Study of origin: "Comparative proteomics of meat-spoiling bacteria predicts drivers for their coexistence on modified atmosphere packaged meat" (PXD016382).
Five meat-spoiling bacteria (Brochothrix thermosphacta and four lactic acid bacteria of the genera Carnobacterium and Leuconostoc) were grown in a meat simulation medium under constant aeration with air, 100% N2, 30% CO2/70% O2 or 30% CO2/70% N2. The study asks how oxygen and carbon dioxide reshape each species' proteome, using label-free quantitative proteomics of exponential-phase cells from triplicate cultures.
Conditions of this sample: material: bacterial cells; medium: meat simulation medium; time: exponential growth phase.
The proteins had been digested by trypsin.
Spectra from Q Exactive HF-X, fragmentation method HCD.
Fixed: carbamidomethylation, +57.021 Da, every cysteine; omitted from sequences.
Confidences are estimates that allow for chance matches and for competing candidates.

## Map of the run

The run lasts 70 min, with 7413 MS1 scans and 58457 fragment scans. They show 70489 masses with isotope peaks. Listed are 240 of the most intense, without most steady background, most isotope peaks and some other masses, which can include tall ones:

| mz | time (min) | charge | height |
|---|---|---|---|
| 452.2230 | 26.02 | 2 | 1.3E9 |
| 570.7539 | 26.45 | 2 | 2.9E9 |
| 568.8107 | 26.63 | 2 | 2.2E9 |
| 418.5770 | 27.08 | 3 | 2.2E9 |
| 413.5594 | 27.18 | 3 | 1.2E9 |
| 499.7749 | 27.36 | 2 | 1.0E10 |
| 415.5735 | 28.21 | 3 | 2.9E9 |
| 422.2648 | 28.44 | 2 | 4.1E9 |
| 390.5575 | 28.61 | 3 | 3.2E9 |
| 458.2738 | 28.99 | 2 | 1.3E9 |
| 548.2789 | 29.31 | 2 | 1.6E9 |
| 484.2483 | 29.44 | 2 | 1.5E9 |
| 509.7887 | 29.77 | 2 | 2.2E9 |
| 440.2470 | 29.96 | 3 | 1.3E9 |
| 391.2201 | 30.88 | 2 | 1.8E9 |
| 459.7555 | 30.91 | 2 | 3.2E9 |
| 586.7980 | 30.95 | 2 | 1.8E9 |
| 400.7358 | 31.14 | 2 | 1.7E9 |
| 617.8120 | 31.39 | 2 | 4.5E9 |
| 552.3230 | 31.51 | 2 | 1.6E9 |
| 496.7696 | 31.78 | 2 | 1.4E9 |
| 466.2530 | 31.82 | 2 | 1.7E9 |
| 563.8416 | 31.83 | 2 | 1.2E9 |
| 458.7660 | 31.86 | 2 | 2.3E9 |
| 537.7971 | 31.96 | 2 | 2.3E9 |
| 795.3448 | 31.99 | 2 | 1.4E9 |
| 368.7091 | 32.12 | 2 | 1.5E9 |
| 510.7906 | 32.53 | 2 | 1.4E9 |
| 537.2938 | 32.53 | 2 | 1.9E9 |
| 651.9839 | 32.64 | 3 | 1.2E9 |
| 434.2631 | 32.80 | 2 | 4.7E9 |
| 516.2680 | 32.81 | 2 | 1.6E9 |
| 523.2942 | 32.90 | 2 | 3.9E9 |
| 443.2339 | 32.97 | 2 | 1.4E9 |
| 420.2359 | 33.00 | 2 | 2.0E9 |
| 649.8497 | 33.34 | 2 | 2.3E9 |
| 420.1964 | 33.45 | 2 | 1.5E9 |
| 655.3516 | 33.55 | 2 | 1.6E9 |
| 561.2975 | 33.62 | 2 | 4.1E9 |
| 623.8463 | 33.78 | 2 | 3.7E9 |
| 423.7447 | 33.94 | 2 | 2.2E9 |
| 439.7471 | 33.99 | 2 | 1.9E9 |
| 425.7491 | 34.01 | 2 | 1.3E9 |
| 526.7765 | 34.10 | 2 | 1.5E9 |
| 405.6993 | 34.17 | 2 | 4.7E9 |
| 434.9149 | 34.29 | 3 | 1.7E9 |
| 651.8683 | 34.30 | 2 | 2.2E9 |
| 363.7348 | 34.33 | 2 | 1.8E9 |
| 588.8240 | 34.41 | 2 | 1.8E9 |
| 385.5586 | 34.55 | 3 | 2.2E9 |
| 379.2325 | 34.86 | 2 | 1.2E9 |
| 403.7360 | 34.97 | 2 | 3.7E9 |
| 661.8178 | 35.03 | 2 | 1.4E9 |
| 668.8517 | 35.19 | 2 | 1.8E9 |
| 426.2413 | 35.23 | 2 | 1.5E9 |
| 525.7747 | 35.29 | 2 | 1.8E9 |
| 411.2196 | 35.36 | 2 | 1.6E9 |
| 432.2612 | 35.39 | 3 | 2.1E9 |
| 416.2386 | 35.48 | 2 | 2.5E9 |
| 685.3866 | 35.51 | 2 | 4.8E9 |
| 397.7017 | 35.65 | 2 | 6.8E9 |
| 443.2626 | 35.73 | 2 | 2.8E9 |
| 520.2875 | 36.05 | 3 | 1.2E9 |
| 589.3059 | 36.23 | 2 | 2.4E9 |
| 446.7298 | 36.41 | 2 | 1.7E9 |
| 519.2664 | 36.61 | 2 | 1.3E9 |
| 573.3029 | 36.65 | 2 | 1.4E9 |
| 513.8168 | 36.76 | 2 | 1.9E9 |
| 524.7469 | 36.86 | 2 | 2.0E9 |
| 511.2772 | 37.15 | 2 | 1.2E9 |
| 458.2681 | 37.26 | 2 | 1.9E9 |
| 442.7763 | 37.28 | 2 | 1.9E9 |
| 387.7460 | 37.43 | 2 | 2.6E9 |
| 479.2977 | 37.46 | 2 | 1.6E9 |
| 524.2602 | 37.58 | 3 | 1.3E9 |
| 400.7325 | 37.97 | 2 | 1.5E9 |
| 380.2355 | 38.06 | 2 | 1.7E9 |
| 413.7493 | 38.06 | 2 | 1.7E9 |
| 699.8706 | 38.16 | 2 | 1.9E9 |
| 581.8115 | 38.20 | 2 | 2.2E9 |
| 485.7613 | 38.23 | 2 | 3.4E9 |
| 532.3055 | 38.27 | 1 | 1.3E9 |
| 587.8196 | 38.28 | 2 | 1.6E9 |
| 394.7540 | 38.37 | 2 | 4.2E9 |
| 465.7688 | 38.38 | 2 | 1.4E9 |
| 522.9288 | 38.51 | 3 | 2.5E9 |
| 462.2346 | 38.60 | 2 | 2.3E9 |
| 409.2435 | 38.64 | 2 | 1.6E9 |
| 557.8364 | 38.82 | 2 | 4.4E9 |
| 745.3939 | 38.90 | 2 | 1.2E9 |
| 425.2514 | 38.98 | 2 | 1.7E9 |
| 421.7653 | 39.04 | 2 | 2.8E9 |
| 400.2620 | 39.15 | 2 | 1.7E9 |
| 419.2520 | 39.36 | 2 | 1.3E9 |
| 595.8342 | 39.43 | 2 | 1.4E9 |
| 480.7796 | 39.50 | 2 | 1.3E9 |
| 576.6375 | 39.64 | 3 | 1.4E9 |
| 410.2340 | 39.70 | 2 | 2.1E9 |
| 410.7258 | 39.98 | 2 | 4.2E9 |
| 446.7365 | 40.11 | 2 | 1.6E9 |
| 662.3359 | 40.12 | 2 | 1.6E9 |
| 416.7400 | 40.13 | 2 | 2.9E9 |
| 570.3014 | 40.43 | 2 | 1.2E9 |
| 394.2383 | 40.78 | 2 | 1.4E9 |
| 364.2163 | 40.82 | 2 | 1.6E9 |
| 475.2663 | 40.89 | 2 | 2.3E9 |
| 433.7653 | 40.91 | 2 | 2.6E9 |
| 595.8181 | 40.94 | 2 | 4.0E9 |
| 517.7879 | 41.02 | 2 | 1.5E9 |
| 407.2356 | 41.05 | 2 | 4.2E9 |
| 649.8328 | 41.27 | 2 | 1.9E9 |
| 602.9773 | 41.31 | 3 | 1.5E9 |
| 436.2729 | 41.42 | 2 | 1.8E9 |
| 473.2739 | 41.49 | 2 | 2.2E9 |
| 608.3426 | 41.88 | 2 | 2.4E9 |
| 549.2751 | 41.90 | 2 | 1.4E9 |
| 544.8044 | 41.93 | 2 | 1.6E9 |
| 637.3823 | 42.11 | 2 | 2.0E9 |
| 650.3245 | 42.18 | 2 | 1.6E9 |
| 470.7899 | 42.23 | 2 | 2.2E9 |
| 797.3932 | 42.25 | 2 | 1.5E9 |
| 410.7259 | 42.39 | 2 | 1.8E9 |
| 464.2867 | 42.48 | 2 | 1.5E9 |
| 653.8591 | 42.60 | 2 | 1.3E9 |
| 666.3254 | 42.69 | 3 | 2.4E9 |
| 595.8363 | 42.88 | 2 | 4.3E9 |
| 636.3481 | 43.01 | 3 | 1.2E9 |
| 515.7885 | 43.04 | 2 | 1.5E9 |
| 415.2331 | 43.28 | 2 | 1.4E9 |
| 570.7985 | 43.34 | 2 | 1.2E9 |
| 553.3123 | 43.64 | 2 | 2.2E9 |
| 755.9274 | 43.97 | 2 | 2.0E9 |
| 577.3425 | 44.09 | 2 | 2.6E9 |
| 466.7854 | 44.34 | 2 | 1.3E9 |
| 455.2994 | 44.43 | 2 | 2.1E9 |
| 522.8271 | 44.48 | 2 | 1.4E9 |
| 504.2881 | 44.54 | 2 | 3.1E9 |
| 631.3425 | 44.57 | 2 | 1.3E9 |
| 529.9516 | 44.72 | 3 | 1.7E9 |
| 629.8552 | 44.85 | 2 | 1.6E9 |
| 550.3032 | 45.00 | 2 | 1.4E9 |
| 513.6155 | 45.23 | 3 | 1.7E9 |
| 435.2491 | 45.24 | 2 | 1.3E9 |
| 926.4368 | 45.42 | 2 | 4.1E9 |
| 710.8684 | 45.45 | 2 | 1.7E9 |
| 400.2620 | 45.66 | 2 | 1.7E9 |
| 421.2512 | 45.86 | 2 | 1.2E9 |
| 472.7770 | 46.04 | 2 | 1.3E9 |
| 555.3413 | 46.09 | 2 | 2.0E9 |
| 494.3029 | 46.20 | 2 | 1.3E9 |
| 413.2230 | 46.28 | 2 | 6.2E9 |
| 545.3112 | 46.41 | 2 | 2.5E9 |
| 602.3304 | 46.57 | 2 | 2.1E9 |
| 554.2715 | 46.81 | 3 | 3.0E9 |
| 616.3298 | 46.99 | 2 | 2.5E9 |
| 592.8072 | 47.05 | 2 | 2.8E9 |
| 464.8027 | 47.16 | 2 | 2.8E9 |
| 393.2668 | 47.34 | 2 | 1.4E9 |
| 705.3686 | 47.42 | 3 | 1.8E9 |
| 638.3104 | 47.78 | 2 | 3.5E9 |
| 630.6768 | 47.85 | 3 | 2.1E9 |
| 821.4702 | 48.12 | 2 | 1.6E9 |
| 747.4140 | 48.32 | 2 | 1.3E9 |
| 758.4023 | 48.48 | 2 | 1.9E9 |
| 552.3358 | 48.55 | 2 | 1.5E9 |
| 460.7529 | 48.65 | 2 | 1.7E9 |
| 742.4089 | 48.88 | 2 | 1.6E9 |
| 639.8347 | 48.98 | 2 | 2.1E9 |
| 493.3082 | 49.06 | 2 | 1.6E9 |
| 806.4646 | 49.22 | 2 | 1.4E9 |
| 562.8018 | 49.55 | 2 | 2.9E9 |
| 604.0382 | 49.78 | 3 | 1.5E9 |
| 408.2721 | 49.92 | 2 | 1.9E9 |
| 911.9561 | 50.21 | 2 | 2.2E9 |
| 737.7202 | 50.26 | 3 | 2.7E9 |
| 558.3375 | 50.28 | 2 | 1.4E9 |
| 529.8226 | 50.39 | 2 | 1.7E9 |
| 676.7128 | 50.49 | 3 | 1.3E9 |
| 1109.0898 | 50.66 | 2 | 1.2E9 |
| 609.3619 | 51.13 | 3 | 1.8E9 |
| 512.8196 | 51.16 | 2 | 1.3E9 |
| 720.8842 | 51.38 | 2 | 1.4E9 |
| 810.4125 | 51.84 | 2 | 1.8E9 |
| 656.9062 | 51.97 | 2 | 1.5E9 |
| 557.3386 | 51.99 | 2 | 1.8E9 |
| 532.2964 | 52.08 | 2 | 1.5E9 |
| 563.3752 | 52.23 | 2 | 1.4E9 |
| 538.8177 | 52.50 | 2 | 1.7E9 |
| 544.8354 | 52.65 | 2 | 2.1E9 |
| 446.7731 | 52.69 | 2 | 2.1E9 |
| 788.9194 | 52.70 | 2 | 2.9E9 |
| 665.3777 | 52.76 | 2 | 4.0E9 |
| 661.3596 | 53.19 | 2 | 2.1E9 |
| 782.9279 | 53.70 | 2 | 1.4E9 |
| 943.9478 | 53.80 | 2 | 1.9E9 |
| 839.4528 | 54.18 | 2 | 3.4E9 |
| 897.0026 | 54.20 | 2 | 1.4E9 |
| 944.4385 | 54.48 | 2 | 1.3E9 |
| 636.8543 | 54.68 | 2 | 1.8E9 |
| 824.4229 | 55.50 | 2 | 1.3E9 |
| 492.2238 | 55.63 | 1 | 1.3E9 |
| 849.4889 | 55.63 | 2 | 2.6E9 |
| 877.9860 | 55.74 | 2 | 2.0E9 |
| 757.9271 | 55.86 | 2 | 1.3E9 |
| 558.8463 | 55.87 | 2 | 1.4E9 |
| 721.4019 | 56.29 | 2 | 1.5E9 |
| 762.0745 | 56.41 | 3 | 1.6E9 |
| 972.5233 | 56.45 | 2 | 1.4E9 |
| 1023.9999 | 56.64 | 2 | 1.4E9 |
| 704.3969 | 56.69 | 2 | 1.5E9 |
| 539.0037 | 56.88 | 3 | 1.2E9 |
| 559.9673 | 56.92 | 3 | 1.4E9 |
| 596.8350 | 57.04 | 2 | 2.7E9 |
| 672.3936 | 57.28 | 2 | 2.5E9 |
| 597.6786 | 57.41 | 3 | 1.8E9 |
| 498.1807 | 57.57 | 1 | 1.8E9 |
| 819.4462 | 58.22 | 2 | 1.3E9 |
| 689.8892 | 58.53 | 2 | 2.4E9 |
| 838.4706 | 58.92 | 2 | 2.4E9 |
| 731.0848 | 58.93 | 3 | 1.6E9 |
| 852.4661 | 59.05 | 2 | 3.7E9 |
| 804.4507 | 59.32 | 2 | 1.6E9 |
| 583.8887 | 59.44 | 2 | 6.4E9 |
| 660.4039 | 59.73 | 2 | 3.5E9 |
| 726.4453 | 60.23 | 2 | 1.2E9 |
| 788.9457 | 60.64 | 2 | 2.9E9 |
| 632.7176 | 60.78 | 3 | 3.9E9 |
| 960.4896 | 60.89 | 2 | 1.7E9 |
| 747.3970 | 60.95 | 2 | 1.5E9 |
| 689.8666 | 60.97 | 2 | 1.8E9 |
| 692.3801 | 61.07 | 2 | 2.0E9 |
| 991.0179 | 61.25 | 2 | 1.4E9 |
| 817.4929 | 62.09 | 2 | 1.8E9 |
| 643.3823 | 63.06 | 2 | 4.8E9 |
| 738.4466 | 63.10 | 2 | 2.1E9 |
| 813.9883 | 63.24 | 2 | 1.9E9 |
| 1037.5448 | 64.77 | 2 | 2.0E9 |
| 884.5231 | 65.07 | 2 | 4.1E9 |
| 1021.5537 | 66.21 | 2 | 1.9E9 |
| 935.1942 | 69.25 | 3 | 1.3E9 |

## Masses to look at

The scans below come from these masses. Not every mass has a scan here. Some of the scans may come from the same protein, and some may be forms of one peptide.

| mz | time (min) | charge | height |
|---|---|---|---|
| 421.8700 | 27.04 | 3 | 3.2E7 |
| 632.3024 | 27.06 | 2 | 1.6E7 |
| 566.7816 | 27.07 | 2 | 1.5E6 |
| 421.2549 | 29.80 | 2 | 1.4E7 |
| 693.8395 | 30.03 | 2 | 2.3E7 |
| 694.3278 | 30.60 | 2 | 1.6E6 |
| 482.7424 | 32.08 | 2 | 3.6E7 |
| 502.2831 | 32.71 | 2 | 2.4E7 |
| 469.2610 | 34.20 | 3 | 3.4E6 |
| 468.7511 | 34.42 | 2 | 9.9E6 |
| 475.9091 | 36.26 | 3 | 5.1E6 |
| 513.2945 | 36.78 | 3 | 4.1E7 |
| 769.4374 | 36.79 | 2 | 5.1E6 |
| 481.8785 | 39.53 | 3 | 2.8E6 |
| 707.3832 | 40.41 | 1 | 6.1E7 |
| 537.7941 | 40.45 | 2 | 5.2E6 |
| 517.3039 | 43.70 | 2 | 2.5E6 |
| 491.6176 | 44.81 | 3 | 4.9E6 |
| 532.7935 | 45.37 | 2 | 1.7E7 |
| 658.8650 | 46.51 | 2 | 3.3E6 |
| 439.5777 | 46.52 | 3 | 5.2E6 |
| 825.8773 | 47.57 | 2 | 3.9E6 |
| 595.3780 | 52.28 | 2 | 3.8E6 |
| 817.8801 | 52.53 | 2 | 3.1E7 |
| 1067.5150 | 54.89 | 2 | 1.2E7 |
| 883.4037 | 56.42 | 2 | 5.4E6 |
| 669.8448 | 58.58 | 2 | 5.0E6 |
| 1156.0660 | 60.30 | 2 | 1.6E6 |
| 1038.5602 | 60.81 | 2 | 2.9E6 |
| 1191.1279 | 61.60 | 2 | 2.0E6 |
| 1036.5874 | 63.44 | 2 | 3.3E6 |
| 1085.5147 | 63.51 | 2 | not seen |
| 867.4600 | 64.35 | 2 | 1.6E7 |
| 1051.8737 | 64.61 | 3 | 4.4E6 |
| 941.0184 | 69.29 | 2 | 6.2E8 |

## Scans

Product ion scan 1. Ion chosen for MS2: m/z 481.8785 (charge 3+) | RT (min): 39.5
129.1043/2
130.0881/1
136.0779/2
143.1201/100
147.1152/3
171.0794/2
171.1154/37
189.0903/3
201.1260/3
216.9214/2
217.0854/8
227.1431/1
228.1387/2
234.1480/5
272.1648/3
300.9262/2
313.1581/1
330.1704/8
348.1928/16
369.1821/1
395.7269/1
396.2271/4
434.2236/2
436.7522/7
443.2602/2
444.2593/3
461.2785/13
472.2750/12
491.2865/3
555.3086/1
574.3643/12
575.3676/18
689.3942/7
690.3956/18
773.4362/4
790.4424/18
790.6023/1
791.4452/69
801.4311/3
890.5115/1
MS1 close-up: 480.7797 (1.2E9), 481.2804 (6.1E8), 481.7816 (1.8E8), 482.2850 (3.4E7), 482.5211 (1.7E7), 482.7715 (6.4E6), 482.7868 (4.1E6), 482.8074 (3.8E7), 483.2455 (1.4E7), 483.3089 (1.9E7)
Fragment matches: -
Peptide candidates: no confident match

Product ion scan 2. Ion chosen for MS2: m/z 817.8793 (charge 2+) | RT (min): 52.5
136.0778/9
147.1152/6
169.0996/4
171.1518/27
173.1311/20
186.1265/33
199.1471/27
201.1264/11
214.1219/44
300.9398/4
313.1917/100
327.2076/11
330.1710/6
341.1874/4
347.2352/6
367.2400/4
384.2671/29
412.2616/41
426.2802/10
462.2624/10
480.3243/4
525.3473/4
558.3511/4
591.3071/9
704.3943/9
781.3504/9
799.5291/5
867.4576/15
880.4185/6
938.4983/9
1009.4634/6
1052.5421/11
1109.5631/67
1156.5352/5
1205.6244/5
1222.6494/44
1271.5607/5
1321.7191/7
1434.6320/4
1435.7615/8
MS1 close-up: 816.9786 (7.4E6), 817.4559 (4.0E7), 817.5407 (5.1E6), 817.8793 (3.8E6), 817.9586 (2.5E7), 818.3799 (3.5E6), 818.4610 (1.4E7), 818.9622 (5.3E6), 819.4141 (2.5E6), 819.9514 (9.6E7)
Fragment matches:
147.12	y1
781.35	y7
880.42	y8
1009.46	y9
1156.54	y10
1271.56	y11
1434.63	y12
201.13	b2
173.13	a2
136.08	imm Y
Peptide candidates: {"SIYDFEVTEMSGEK": 0.90}
Protein: Glutathione peroxidase (gpo, A0A2X0QM73)
Another precursor seems to contribute: VVNVIGNAYLEDTVK/2 at m/z 817.46, with b2 199.15, b3 313.19, y3 347.24, b4 412.26, y4 462.26, b5 525.35, y5 591.31, y6 704.39, y7 867.46, y8 938.50, y9 1052.54, y10 1109.56, y11 1222.65, y12 1321.72, y13 1435.76

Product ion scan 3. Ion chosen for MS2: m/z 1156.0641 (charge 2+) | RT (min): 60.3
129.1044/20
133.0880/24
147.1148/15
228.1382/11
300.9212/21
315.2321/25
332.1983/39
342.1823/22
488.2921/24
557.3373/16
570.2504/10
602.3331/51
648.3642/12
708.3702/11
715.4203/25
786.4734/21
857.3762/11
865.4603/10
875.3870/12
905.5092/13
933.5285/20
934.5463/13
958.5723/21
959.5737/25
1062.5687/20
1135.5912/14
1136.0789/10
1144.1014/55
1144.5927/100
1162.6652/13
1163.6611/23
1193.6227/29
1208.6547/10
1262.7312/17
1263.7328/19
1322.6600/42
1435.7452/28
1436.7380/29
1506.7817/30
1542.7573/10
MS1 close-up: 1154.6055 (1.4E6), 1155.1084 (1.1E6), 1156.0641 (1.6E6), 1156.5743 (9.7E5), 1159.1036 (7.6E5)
Fragment matches:
147.11	y1
332.20	y3
488.29	y5
602.33	y6
715.42	y7
933.53	y9
1062.57	y10
1193.62	y11
1322.66	y12
1435.75	y13
1506.78	y14
875.39	b9
129.10	y1-H2O
857.38	b9-H2O
342.18	internal GVGQ
1436.74	y13 M+1
Peptide candidates: {"TSNSEDGLALEMEFAINGVGQK picked at isotope +1": 0.90}
Protein: Phage major tail protein, TP901-1 family (BTBSAS_20276, A0A1D2KIC1)

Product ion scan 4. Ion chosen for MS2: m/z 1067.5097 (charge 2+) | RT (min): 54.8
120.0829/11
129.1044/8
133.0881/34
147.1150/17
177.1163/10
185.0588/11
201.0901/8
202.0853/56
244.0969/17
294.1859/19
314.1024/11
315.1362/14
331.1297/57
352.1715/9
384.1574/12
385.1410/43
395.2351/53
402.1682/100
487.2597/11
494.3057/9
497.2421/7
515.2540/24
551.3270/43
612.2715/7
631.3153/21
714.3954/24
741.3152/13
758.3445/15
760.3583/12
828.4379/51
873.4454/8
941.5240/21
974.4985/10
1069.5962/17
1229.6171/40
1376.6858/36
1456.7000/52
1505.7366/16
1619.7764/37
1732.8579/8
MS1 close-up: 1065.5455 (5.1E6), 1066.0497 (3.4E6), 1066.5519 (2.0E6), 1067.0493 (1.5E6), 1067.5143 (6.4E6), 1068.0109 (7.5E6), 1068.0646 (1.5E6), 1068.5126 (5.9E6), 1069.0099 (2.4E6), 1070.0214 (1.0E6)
Fragment matches:
147.12	y1
294.19	y2
395.24	y3
494.31	y4
551.33	y5
714.40	y6
828.44	y7
941.52	y8
1229.62	y10
1376.69	y11
1505.74	y12
1619.78	y13
1732.86	y14
202.09	b2
331.13	b3
402.17	b4
515.25	b5
758.34	b7
129.10	y1-H2O
185.06	b2-NH3
314.10	b3-NH3
384.16	b4-H2O
385.14	b4-NH3
497.24	b5-H2O
612.27	b6-NH3
741.32	b7-NH3
487.26	a5
201.09	internal EA
244.10	internal NE
315.14	internal NEA
120.08	imm F
Peptide candidates: {"SNEAINEFCQINYGVTFK": 0.90}
Protein: Glutathione peroxidase (gpo, A0A2X0QM73)

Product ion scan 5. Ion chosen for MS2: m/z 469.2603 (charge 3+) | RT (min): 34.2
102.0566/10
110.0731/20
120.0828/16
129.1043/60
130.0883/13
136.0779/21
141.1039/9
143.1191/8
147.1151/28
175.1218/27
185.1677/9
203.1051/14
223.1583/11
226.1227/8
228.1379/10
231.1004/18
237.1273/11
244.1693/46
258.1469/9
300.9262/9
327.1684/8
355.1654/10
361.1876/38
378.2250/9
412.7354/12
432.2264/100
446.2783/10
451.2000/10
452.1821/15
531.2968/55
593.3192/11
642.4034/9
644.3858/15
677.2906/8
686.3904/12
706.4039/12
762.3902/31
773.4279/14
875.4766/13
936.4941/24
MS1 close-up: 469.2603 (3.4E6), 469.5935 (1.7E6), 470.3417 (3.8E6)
Fragment matches:
175.12	y1
361.19	y3
432.23	y4
531.30	y5
644.39	y6
773.43	y7
936.49	y8
228.14	b2
762.39	b6
875.48	b7
102.06	imm E
136.08	imm Y
Peptide candidates: {"INNKYEIVAGER": 0.99}
Protein: Chromosome partitioning protein ParB (parB, A0A1D2LMS2)

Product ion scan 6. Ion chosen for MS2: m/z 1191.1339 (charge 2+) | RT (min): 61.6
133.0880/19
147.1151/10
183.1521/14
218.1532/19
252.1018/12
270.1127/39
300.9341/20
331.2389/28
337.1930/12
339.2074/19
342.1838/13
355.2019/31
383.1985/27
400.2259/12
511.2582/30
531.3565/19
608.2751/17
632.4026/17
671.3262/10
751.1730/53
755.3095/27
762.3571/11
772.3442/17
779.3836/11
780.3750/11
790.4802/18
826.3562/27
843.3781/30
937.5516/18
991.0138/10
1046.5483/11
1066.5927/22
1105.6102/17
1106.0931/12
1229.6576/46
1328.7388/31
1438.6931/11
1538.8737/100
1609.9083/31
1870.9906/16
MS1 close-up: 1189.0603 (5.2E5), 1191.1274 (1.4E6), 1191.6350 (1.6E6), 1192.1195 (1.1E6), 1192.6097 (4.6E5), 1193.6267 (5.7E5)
Fragment matches:
147.12	y1
218.15	y2
331.24	y3
531.36	y5
632.40	y6
790.48	y8
937.55	y9
1066.59	y10
1229.66	y11
1328.74	y12
1538.87	y14
1609.91	y15
1870.99	y17
270.11	b3
383.20	b4
511.26	b5
772.34	b7
843.38	b8
991.01	y18-H2O++
252.10	b3-H2O
608.28	b6-NH3
755.31	b7-NH3
779.38	b8-CH4SO
826.36	b8-NH3
355.20	a4
339.21	internal PLQ
671.33	internal PLQNM[Oxidation]A
Peptide candidates: {"DGPLQNM[Oxidation]APIVYEFSATSIIAK": 0.90}
Protein: Phage major tail protein, TP901-1 family (BTBSAS_20276, A0A1D2KIC1)

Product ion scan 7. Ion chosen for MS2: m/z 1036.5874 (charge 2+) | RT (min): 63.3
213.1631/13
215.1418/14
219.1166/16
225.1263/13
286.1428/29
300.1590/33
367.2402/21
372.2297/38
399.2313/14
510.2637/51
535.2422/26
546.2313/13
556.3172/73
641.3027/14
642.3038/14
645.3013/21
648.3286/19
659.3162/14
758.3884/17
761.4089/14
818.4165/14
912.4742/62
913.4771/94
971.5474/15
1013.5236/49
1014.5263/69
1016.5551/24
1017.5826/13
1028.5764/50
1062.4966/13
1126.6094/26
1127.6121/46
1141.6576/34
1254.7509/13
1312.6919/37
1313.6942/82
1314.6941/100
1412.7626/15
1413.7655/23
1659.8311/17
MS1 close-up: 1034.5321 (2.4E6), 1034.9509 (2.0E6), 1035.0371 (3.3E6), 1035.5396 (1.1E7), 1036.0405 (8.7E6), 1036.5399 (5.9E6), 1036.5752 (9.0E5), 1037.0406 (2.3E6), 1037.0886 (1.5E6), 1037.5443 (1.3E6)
Fragment matches:
535.24	y5
648.33	y6
761.41	y7
971.55	y9
1028.58	y10
1141.66	y11
1254.75	y12
219.12	b2
818.42	b8
913.48	b9-H2O
Peptide candidates: {"AFISGDVQILGPIIIGEDSK": 0.90}
Protein: Serine acetyltransferase (cysE, A0A1D2KCX0)
Another precursor seems to contribute: ELGIDMVWLTPMQPSPQK/2 at m/z 1035.54, with b3 300.16, y3 372.23, y5 556.32, b6 659.32, b7 758.39, y8 912.47, y9 1013.52, y10 1126.61, y11 1312.69

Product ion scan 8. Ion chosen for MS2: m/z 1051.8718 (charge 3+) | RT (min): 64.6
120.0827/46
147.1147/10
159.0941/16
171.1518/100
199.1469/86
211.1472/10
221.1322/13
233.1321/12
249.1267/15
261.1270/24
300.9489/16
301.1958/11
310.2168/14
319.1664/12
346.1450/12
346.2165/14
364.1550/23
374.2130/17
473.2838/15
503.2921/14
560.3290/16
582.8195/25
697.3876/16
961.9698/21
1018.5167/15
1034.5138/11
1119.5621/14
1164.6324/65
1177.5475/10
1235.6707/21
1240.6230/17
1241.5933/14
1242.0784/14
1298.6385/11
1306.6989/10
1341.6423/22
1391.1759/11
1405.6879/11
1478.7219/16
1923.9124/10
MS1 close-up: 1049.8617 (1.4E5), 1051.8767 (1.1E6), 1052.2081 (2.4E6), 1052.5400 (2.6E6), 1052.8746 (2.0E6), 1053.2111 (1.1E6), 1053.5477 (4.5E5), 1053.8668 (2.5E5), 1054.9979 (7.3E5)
Fragment matches:
147.11	y1
560.33	y4
697.39	y5
1164.63	y9
582.82	y9++
1235.67	y10
1306.70	y11
961.97	y16++
1018.52	y17++
199.15	b2
346.22	b3
171.15	a2
221.13	internal FT-CO
249.13	internal FT
346.15	internal FTD-H2O
364.16	internal FTD
120.08	imm F
159.09	imm W
Peptide candidates: {"VVFTDLDNTLIAWDDEAAPEQLHNWIK": 0.90}
Protein: Putative phosphatase (yqeG, A0A2X0S1L9)

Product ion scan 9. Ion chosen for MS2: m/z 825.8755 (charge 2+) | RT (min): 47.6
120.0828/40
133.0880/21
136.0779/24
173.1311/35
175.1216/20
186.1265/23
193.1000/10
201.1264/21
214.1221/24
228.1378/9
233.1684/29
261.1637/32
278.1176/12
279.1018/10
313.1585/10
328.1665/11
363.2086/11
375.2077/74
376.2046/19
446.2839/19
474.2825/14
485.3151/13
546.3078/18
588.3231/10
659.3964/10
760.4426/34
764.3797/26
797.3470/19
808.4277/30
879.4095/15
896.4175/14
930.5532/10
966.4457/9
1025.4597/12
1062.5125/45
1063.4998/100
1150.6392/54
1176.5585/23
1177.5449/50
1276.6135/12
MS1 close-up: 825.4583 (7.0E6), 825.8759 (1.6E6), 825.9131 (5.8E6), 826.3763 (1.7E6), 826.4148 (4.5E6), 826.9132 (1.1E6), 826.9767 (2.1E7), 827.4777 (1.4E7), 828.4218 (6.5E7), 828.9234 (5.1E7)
Relative to scan 2, the neutral mass is about 15.99 Da heavier. Recurring here: scan 2's b2. Moved by the same mass: scan 2's y7 to 797.35, y8 to 896.42, y9 to 1025.46.
Fragment matches:
797.35	y7
896.42	y8
1025.46	y9
201.13	b2
173.13	a2
120.08	imm F
136.08	imm Y
Peptide candidates: {"SIYDFEVTEM[Oxidation]SGEK": 0.90}
Protein: Glutathione peroxidase (gpo, A0A2X0QM73)

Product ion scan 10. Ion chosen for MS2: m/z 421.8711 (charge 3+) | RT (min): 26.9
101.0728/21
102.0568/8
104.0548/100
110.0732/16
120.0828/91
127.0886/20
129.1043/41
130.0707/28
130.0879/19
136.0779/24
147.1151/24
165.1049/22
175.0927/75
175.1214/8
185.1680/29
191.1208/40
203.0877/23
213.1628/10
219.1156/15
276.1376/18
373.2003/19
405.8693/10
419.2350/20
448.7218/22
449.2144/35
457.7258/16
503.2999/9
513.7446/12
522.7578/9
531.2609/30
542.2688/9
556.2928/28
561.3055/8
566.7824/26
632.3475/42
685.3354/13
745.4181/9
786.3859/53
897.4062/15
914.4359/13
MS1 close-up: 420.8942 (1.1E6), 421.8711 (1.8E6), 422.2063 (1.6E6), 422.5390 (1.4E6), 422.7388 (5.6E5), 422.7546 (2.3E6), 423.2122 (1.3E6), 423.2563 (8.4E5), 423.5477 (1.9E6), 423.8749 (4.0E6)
Fragment matches:
147.12	y1
419.24	y4
556.29	y5
685.34	y6
786.39	y7
914.44	y8
457.73	y8++
531.26	y9++
566.78	y10++
203.09	b2
129.10	y1-H2O
130.09	y1-NH3
448.72	y8-H2O++
449.21	y8-NH3++
175.09	a2
191.12	internal AF-CO
219.12	internal AF
276.14	internal FQ
101.07	imm Q
102.06	imm E
104.05	imm M
110.07	imm H
120.08	imm F
Peptide candidates: {"MAFQTEHSNAK": 0.99}
Protein: Phage major tail protein, TP901-1 family (BTBSAS_20276, A0A1D2KIC1)

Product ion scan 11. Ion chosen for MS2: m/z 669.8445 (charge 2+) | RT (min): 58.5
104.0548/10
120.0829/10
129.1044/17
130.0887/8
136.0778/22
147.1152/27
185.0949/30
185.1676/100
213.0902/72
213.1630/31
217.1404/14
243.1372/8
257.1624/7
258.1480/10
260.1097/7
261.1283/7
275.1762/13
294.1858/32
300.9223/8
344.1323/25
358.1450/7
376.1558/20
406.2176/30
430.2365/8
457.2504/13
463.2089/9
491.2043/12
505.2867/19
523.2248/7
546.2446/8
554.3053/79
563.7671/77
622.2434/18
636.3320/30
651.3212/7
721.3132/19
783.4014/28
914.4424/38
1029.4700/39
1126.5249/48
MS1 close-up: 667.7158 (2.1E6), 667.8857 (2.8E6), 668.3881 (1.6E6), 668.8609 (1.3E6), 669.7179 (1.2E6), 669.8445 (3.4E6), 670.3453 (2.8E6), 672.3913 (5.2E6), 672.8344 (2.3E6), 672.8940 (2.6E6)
Fragment matches:
147.12	y1
275.18	y2
406.22	y3
505.29	y4
636.33	y5
783.40	y6
914.44	y7
1029.47	y8
1126.52	y9
563.77	y9++
213.16	b2
129.10	y1-H2O
130.09	y1-NH3
257.16	y2-H2O
258.15	y2-NH3
185.17	a2
185.09	internal PD-CO
213.09	internal PD
260.11	internal MQ
344.13	internal PDM
491.20	internal PDMF
622.24	internal PDMFM
721.31	internal PDMFMV
104.05	imm M
120.08	imm F
Peptide candidates: {"LVPDMFMVMQK": 0.99}
Protein: Uncharacterized protein (CNY62_07310, A0A1D2LG39)

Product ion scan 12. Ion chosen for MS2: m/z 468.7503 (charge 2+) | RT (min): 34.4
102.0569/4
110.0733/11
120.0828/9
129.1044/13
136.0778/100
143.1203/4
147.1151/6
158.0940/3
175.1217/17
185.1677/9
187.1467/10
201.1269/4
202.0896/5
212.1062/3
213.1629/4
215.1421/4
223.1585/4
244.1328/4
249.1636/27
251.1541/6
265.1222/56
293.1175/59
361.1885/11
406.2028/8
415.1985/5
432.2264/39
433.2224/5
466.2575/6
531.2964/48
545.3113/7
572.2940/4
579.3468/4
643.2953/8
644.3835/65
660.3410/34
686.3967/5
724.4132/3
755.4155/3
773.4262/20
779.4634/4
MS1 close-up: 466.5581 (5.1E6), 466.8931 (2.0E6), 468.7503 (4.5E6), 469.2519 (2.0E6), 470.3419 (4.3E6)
Against scan 5, the neutral mass is about 469.27 Da lighter. Recurring here: that scan's y1, y3, y4, y5, y6 and y7. Shifted by that mass: scan 5's b6 to 293.12 (b2 here), b7 to 406.20 (b3 here).
Fragment matches:
175.12	y1
361.19	y3
432.23	y4
531.30	y5
644.38	y6
773.43	y7
293.12	b2
406.20	b3
158.09	y1-NH3
415.20	y4-NH3
755.42	y7-H2O
265.12	a2
185.17	internal IV-CO
213.16	internal IV
102.06	imm E
136.08	imm Y
Peptide candidates: {"YEIVAGER": 0.99}
Protein: Chromosome partitioning protein ParB (parB, A0A1D2LMS2)
Another precursor seems to contribute: GVSLIGPHR/2 at m/z 468.28, with b3 244.13, y4 466.26, y5 579.35, y7 779.46

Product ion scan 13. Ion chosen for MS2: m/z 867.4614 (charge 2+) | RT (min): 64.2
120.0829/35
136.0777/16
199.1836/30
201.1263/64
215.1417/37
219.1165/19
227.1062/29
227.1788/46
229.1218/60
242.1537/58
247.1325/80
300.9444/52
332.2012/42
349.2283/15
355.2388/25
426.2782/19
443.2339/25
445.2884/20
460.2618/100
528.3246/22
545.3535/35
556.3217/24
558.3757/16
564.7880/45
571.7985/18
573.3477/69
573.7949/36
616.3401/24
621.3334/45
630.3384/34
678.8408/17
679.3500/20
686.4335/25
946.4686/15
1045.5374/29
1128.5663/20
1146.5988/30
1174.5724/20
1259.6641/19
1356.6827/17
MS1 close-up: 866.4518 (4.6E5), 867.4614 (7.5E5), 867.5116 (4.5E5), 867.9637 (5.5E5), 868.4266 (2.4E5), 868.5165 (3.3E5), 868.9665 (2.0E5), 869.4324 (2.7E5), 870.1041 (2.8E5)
Fragment matches:
247.13	y2
229.12	b2
946.47	b8
1174.57	b10
1356.68	b12-H2O
678.84	b12-H2O++
201.13	a2
120.08	imm F
Peptide candidates: {"VEPESFEKDIVTLLD": 0.90}
Protein: Glutathione peroxidase (gpo, A0A2X0QM73)

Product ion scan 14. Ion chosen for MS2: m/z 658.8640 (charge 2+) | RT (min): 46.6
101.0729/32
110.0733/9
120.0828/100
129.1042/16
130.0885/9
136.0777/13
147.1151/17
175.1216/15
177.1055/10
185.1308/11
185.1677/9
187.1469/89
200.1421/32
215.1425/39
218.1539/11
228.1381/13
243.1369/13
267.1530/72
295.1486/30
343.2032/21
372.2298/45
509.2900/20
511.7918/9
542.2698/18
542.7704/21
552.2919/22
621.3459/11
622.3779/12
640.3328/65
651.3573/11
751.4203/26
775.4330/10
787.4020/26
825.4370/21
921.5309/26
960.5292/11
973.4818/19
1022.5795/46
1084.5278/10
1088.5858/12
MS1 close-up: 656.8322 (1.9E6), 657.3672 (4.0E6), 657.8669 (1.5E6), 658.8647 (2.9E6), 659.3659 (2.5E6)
Fragment matches:
147.12	y1
218.15	y2
372.23	y4
509.29	y5
622.38	y6
751.42	y7
921.53	y9
1022.58	y10
511.79	y10++
295.15	b2
129.10	y1-H2O
130.09	y1-NH3
200.14	y2-H2O
267.15	a2
215.14	internal IE-CO
243.14	internal IE
110.07	imm H
120.08	imm F
Peptide candidates: {"FFTGIEIHPGAK": 0.99}
Protein: Serine acetyltransferase (cysE, A0A1D2KCX0)

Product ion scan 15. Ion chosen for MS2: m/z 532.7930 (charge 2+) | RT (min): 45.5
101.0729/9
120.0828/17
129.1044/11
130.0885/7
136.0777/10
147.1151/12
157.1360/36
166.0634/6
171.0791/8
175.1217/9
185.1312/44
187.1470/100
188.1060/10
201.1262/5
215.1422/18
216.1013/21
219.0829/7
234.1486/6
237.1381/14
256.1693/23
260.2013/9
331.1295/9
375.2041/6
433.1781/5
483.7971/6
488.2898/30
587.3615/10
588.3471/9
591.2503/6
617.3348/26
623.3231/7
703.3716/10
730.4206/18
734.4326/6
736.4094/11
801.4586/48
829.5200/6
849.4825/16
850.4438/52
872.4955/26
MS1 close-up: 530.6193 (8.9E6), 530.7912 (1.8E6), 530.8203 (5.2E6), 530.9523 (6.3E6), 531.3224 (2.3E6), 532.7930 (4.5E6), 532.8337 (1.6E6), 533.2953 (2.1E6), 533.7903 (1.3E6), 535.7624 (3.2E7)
Fragment matches:
147.12	y1
260.20	y2
588.35	y5
703.37	y6
850.44	y7
215.14	b2
129.10	y1-H2O
130.09	y1-NH3
187.15	a2
101.07	imm Q
120.08	imm F
Peptide candidates: {"TIFDEQALK": 0.99}
Protein: Chromosome partitioning protein ParB (parB, A0A1D2LMS2)

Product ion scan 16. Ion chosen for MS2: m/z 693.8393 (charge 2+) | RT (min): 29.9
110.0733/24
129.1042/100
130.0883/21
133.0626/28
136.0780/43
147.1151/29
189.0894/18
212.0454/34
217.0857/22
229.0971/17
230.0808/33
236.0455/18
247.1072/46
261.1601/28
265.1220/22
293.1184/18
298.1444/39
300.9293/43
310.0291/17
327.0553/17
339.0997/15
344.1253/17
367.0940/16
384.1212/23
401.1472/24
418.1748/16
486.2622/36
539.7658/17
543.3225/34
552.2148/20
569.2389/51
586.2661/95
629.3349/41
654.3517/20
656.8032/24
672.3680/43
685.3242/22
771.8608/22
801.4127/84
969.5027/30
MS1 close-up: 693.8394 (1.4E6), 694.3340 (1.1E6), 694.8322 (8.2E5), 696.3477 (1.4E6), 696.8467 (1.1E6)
Fragment matches:
133.06	y1
247.11	y2
418.17	y4
586.27	y6
217.09	b2
543.32	b5
672.37	b6
801.41	b7
969.50	b9
229.10	y2-H2O
230.08	y2-NH3
344.13	y3-NH3
401.15	y4-NH3
569.24	y6-NH3
298.14	b3-H2O
654.35	b6-H2O
189.09	a2
685.32	parent-NH3++
486.26	internal KVEE
Peptide candidates: {"DTVKVEEPAGNNN": 0.99}
Protein: Phage major tail protein, TP901-1 family (BTBSAS_20276, A0A1D2KIC1)

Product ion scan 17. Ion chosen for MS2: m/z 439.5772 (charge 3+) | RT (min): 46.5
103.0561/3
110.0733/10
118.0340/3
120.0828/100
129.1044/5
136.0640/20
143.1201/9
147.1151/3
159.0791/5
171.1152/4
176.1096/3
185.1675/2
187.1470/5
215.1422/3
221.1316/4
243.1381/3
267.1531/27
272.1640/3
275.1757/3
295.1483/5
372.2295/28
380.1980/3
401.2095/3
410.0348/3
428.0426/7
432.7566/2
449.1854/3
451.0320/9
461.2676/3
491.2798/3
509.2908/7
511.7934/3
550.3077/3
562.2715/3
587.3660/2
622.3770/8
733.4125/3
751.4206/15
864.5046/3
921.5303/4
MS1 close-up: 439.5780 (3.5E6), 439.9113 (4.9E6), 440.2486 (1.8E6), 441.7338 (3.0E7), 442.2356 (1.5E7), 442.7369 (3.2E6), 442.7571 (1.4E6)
Same neutral mass as scan 14, at another charge and at about the same time. The peaks in common include that scan's b2, y1, y4, y5, y6, y7, y9 and y10++.
Fragment matches:
147.12	y1
275.18	y3
372.23	y4
509.29	y5
622.38	y6
751.42	y7
864.50	y8
432.76	y8++
921.53	y9
461.27	y9++
511.79	y10++
295.15	b2
129.10	y1-H2O
733.41	y7-H2O
267.15	a2
143.12	internal GI-CO
159.08	internal TG
171.12	internal GI
215.14	internal IE-CO
243.14	internal IE
272.16	internal TGI
380.20	internal EIH
401.21	internal TGIE
110.07	imm H
120.08	imm F
Peptide candidates: {"FFTGIEIHPGAK": 0.99}
Protein: Serine acetyltransferase (cysE, A0A1D2KCX0)

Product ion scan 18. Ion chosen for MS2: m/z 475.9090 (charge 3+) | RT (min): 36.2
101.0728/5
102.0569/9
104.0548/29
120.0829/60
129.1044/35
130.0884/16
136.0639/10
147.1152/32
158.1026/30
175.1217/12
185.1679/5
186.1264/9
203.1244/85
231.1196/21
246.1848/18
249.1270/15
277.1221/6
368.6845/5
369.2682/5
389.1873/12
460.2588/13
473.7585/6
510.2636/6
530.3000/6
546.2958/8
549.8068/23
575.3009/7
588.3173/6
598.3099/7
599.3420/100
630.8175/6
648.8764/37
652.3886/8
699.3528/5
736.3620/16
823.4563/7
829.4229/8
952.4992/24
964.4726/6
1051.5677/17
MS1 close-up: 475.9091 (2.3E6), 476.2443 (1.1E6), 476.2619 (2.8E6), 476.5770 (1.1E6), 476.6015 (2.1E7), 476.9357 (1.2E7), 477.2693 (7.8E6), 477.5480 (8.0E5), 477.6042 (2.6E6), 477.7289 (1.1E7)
Fragment matches:
147.12	y1
510.26	y4
736.36	y6
368.68	y6++
964.47	y8
575.30	y10++
277.12	b2
129.10	y1-H2O
130.09	y1-NH3
630.82	y11-H2O++
249.13	a2
102.06	imm E
120.08	imm F
Peptide candidates: {"FEGKVEPESFEK": 0.90}
Protein: Glutathione peroxidase (gpo, A0A2X0QM73)

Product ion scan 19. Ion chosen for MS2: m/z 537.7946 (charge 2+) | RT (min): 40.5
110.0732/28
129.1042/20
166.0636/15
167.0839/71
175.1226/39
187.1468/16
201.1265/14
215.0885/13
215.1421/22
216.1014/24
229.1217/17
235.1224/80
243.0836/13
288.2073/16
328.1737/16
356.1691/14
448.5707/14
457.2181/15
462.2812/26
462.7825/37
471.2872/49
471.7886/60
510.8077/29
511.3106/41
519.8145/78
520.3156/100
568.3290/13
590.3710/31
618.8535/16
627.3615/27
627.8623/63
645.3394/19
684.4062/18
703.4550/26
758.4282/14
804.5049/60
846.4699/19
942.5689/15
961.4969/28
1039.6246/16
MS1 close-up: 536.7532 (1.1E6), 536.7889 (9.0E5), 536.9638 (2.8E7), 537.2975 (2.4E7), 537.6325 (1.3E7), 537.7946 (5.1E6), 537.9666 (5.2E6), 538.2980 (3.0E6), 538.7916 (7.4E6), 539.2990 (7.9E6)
Fragment matches:
846.47	y7
961.50	y8
229.12	b2
201.13	a2
Peptide candidates: {"IDELNTELK": 0.90}
Protein: Serine acetyltransferase (cysE, A0A1D2KCX0)

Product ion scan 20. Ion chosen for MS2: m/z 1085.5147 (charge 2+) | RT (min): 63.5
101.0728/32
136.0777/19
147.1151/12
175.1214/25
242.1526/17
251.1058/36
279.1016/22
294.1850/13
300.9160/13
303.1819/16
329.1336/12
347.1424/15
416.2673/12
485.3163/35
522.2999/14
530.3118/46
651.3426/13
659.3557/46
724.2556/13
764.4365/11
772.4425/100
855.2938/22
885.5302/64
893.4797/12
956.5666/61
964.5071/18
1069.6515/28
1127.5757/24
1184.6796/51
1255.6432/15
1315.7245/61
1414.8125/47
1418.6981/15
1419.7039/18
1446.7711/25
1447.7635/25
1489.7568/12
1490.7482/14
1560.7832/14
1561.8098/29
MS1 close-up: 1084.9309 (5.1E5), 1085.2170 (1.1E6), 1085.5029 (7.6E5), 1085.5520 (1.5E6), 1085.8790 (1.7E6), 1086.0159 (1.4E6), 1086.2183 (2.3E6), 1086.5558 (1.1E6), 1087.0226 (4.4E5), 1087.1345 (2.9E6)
Fragment matches:
175.12	y1
303.18	y2
416.27	y3
530.31	y4
659.36	y5
772.44	y6
885.53	y7
956.57	y8
1069.65	y9
1184.68	y10
1315.72	y11
1446.77	y12
279.10	b2
724.26	b6
855.29	b7
251.11	a2
242.15	internal LQ
101.07	imm Q
136.08	imm Y
1447.76	y12 M+1
Peptide candidates: {"DYSDDQMMDLAILENLQR": 0.99}
Protein: Chromosome partitioning protein ParB (parB, A0A1D2LMS2)

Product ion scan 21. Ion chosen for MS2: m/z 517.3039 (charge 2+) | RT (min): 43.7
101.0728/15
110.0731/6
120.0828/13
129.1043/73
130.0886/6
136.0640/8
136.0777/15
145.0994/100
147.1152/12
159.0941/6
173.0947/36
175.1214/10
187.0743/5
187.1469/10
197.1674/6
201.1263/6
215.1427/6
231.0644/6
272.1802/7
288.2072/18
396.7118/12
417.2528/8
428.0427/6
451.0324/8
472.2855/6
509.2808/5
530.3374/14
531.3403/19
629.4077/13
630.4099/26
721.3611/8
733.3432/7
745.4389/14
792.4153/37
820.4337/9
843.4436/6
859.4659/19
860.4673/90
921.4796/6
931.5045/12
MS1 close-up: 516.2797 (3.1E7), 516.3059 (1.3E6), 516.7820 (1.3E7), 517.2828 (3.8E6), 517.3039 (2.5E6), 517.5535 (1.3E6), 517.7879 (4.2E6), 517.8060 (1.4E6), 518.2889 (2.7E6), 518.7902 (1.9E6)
Fragment matches:
147.12	y1
509.28	y4
792.42	y6
396.71	y6++
130.09	y1-NH3
120.08	imm F
159.09	imm W
Peptide candidates: {"KIPWNFTK": 0.90}
Protein: Glutathione peroxidase (gpo, A0A2X0QM73)

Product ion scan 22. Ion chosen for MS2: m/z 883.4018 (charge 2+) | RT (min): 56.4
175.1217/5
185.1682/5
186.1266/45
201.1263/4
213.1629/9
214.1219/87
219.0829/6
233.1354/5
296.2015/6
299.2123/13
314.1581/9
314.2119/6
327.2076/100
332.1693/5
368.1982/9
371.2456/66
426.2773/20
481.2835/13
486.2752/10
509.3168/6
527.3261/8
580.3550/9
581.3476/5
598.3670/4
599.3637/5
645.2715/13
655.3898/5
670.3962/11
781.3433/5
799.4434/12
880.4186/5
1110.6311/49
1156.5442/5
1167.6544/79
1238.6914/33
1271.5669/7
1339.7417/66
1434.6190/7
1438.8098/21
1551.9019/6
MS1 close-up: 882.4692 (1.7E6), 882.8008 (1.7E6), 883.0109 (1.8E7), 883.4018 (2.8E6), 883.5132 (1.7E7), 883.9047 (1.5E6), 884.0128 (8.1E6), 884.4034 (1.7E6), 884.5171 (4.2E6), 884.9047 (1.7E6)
Against scan 2, the neutral mass is about 131.05 Da heavier. Recurring here: scan 2's y7, y8, y10, y11 and y12. Moved by the same mass: that scan's b2 to 332.17 (b3 here).
Fragment matches:
781.34	y7
880.42	y8
1156.54	y10
1271.57	y11
1434.62	y12
219.08	b2
332.17	b3
314.16	b3-H2O
Peptide candidates: {"MSIYDFEVTEMSGEK": 0.90}
Protein: Glutathione peroxidase (gpo, A0A2X0QM73)
Another precursor seems to contribute: NVLVTAGPTIEAIDPVR/2 at m/z 883.02, with y1 175.12, b2 214.12, b3 327.21, y3 371.25, b4 426.28, y4 486.28, b5 527.33, b6 598.37, b7 655.39, y6 670.40, y7 799.44, y10 1110.63, y11 1167.65, y12 1238.69, y13 1339.74, y14 1438.81, y15 1551.90

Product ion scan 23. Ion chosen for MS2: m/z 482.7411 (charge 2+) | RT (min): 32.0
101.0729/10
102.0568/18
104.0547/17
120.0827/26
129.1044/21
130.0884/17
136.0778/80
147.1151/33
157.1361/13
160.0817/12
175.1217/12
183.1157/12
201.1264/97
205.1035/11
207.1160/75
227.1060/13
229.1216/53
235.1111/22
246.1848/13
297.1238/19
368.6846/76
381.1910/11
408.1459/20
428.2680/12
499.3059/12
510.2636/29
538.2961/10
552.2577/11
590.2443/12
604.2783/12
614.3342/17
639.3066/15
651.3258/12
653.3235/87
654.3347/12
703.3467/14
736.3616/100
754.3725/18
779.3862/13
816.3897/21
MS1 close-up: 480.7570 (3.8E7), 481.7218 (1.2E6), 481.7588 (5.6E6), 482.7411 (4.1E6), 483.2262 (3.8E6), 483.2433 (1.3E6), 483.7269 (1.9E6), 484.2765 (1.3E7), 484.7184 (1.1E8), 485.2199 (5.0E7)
Against scan 18, the neutral mass is about 461.24 Da lighter. Recurring here: that scan's y1, y4, y6 and y6++.
Fragment matches:
147.12	y1
510.26	y4
639.31	y5
736.36	y6
368.68	y6++
229.12	b2
129.10	y1-H2O
130.09	y1-NH3
201.13	a2
207.12	internal SF-CO
227.11	internal EP
235.11	internal SF
102.06	imm E
120.08	imm F
Peptide candidates: {"VEPESFEK": 0.99}
Protein: Glutathione peroxidase (gpo, A0A2X0QM73)

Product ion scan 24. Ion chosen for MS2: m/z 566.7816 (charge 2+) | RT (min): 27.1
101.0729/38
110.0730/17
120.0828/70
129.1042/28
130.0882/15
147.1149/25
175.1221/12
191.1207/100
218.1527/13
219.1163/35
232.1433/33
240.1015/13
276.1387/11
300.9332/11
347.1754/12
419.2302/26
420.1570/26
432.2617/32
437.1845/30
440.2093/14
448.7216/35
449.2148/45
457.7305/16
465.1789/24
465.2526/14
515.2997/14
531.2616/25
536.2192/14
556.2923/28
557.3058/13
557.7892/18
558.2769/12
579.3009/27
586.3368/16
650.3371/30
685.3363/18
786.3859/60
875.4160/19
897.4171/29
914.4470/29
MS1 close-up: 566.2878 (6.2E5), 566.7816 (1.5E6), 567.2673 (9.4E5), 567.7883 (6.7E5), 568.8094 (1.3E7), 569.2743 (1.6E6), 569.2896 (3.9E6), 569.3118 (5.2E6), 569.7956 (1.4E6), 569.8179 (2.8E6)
Against scan 10, this peptide measures about 131.04 Da lighter. Shared peaks include scan 10's y1, y4, y5, y6, y7, y8, y8++ and y9++.
Fragment matches:
147.11	y1
218.15	y2
419.23	y4
556.29	y5
685.34	y6
786.39	y7
914.45	y8
457.73	y8++
531.26	y9++
219.12	b2
347.18	b3
129.10	y1-H2O
130.09	y1-NH3
897.42	y8-NH3
448.72	y8-H2O++
449.21	y8-NH3++
191.12	a2
276.14	internal FQ
101.07	imm Q
110.07	imm H
120.08	imm F
Peptide candidates: {"AFQTEHSNAK": 0.99}
Protein: Phage major tail protein, TP901-1 family (BTBSAS_20276, A0A1D2KIC1)

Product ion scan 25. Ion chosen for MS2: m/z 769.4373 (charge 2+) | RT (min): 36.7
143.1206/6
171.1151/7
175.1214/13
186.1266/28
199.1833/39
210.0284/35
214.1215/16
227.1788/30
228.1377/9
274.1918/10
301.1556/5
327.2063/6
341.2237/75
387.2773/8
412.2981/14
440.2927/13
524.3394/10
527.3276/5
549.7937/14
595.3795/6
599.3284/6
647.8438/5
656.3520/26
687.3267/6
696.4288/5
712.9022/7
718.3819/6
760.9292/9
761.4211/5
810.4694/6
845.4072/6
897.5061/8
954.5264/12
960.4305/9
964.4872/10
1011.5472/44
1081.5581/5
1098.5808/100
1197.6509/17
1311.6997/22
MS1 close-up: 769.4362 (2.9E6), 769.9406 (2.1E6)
Fragment matches:
175.12	y1
274.19	y2
387.28	y3
524.34	y4
595.38	y5
696.43	y6
810.47	y7
897.51	y8
954.53	y9
1011.55	y10
1098.58	y11
549.79	y11++
1197.65	y12
599.33	y12++
1311.70	y13
656.35	y13++
227.18	b2
341.22	b3
440.29	b4
527.33	b5
1081.56	y11-NH3
647.84	y13-NH3++
199.18	a2
412.30	a4
760.93	parent-NH3++
186.13	internal NV-CO
214.12	internal NV
228.14	internal IN
301.16	internal NVS
327.21	internal INV
Peptide candidates: {"IINVSGGSNTAHIVR": 0.99}
Protein: Hydrolase (BTBSAS_300013, A0A1D2KFI1)

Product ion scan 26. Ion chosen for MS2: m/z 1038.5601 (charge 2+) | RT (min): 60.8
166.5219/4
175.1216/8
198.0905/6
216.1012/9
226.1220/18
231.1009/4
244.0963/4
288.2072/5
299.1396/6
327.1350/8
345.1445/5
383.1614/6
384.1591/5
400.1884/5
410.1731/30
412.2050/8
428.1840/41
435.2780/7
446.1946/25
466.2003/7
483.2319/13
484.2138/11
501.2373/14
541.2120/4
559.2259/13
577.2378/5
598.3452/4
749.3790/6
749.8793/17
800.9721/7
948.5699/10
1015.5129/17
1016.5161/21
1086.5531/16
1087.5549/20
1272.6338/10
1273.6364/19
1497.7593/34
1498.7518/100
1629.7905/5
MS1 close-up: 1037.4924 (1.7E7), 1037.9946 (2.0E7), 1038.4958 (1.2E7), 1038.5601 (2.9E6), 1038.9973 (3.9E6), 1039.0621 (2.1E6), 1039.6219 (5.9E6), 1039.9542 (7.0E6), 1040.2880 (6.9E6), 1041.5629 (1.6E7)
Fragment matches:
244.10	b2
216.10	a2
Peptide candidates: {"ENLSVLEEANAYQLLIEK": 0.50}
Protein: Chromosome partitioning protein ParB (parB, A0A1D2LMS2), if the peptide is right

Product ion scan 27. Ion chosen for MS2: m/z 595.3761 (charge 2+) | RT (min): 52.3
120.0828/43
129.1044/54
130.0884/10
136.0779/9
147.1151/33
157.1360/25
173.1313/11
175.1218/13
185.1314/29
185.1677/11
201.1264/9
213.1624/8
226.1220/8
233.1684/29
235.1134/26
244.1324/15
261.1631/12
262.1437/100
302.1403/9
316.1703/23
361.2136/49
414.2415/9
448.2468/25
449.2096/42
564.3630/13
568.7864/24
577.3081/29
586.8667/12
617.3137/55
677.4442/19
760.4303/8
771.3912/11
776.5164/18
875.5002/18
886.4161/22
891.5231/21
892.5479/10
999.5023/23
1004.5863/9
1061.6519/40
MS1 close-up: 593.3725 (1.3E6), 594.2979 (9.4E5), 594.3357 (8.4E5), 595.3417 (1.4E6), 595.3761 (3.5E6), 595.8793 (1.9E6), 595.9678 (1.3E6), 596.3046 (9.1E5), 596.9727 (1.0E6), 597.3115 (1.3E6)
Fragment matches:
175.12	y1
564.36	y4
677.44	y5
776.52	y6
1061.65	y9
414.24	b4
586.87	parent-NH3++
136.08	imm Y
Peptide candidates: {"KGIDVILLYR": 0.99}
Protein: Phage major tail protein, TP901-1 family (BTBSAS_20276, A0A1D2KIC1)

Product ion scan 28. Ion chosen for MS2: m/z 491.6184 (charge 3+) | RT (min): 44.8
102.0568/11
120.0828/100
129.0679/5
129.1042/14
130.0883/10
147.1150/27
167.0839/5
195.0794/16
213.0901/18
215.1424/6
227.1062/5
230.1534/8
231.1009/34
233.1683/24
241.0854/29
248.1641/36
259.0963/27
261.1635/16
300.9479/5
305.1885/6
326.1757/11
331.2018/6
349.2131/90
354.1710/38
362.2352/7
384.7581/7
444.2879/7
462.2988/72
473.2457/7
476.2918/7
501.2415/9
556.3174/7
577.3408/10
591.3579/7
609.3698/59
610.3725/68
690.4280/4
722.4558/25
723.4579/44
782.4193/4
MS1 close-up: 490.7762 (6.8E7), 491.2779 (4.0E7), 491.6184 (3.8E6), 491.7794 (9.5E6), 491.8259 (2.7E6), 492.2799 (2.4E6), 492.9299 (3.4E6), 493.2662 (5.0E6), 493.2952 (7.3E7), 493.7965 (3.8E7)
Fragment matches:
476.29	y4
577.34	y5
690.43	y6
556.32	b5
782.42	b7
230.15	a2
102.06	imm E
Peptide candidates: {"KEQGIPELTSTLR picked at isotope +1": 0.75}
Protein: Hydrolase (BTBSAS_300013, A0A1D2KFI1), if the peptide is right

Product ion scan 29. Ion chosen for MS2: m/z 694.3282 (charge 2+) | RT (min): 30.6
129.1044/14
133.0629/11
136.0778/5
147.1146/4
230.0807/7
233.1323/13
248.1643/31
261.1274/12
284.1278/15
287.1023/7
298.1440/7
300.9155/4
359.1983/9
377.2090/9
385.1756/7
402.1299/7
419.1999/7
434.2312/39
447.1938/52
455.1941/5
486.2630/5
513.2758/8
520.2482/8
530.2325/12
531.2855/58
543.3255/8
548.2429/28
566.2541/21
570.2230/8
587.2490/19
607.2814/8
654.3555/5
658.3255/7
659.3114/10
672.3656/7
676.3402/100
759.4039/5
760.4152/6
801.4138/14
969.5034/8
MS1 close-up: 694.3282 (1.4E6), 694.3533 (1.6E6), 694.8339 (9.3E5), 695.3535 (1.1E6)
Fragment matches:
133.06	y1
587.25	y6
543.33	b5
672.37	b6
801.41	b7
969.50	b9
230.08	y2-NH3
402.13	y4-NH3
570.22	y6-NH3
298.14	b3-H2O
654.36	b6-H2O
Peptide candidates: {"DTVKVEEPAGN[Deamidated]NN": 0.45, "DTVKVEEPAGNN[Deamidated]N": 0.40}
Protein: Phage major tail protein, TP901-1 family (BTBSAS_20276, A0A1D2KIC1)

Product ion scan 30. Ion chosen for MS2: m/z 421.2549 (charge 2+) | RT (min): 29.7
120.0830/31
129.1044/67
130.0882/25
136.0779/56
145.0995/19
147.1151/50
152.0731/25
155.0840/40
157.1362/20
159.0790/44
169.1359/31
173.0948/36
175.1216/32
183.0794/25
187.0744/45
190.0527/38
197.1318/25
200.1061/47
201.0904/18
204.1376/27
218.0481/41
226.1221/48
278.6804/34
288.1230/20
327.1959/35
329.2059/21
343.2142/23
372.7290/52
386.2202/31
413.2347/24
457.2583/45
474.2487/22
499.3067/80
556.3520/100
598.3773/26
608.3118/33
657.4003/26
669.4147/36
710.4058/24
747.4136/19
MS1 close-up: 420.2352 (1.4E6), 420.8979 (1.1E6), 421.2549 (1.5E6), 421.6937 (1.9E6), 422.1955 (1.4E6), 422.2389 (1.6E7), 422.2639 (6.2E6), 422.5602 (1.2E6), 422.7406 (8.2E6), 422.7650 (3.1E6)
Fragment matches:
175.12	y1
343.21	y3
499.31	y5
598.38	y6
669.41	y7
173.09	b2
155.08	b2-H2O
226.12	b3-H2O
145.10	a2
Peptide candidates: {"ATAVGVPAR": 0.99}
Protein: Serine acetyltransferase (cysE, A0A1D2KCX0)

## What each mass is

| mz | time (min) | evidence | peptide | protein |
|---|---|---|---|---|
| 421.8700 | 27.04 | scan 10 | MAFQTEHSNAK | Phage major tail protein, TP901-1 family (A0A1D2KIC1) |
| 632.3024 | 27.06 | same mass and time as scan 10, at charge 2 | MAFQTEHSNAK | Phage major tail protein, TP901-1 family (A0A1D2KIC1) |
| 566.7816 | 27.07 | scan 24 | AFQTEHSNAK | Phage major tail protein, TP901-1 family (A0A1D2KIC1) |
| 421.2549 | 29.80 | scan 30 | ATAVGVPAR | cysE |
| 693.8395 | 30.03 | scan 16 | DTVKVEEPAGNNN | Phage major tail protein, TP901-1 family (A0A1D2KIC1) |
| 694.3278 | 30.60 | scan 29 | DTVKVEEPAGN[Deamidated]NN (site uncertain) | Phage major tail protein, TP901-1 family (A0A1D2KIC1) |
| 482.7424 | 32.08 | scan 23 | VEPESFEK | gpo |
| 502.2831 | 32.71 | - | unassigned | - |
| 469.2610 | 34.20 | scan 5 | INNKYEIVAGER | parB |
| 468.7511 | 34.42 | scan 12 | YEIVAGER | parB |
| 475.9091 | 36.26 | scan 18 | FEGKVEPESFEK | gpo |
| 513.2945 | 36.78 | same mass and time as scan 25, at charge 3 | IINVSGGSNTAHIVR | Hydrolase (A0A1D2KFI1) |
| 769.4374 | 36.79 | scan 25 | IINVSGGSNTAHIVR | Hydrolase (A0A1D2KFI1) |
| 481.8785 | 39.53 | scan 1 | unassigned | - |
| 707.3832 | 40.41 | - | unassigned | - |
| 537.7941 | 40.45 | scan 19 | IDELNTELK | cysE |
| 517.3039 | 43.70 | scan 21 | KIPWNFTK | gpo |
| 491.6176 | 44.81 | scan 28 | KEQGIPELTSTLR picked at isotope +1 (uncertain) | Hydrolase (A0A1D2KFI1), if the peptide is right |
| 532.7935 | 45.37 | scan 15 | TIFDEQALK | parB |
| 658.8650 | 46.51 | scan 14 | FFTGIEIHPGAK | cysE |
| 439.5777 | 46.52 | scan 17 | FFTGIEIHPGAK | cysE |
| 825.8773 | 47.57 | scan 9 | SIYDFEVTEM[Oxidation]SGEK | gpo |
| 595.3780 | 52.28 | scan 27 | KGIDVILLYR | Phage major tail protein, TP901-1 family (A0A1D2KIC1) |
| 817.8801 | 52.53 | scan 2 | SIYDFEVTEMSGEK | gpo |
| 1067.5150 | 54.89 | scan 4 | SNEAINEFCQINYGVTFK | gpo |
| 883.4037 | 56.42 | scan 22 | MSIYDFEVTEMSGEK | gpo |
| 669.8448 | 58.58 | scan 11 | LVPDMFMVMQK | Uncharacterized protein (A0A1D2LG39) |
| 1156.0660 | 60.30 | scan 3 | TSNSEDGLALEMEFAINGVGQK picked at isotope +1 | Phage major tail protein, TP901-1 family (A0A1D2KIC1) |
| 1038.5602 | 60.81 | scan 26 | ENLSVLEEANAYQLLIEK (uncertain) | parB, if the peptide is right |
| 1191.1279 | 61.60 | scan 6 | DGPLQNM[Oxidation]APIVYEFSATSIIAK | Phage major tail protein, TP901-1 family (A0A1D2KIC1) |
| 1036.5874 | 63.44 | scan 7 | AFISGDVQILGPIIIGEDSK | cysE |
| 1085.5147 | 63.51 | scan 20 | DYSDDQMMDLAILENLQR | parB |
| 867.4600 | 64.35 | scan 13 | VEPESFEKDIVTLLD | gpo |
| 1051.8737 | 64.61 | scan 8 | VVFTDLDNTLIAWDDEAAPEQLHNWIK | yqeG |
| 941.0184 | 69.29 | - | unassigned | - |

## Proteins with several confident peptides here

- Scans 2, 4, 9, 13, 18, 21, 22 and 23: 7 peptides of Glutathione peroxidase (gpo, A0A2X0QM73). These scans cover residues 15-29, 87-104, 131-138 and 151-169 of its 169 residues.
- Scans 3, 6, 10, 16, 24, 27 and 29: 6 peptides of Phage major tail protein, TP901-1 family (BTBSAS_20276, A0A1D2KIC1). These scans cover residues 6-15, 28-38, 49-70, 122-143 and 162-174 of its 174 residues.
- Scans 5, 12, 15 and 20: 4 peptides of Chromosome partitioning protein ParB (parB, A0A1D2LMS2). These scans cover residues 41-49, 69-80 and 99-116 of its 285 residues. Scan 26 may belong here too.
- Scans 7, 14, 17, 19 and 30: 4 peptides of Serine acetyltransferase (cysE, A0A1D2KCX0). These scans cover residues 62-73, 124-143, 158-166 and 188-196 of its 212 residues.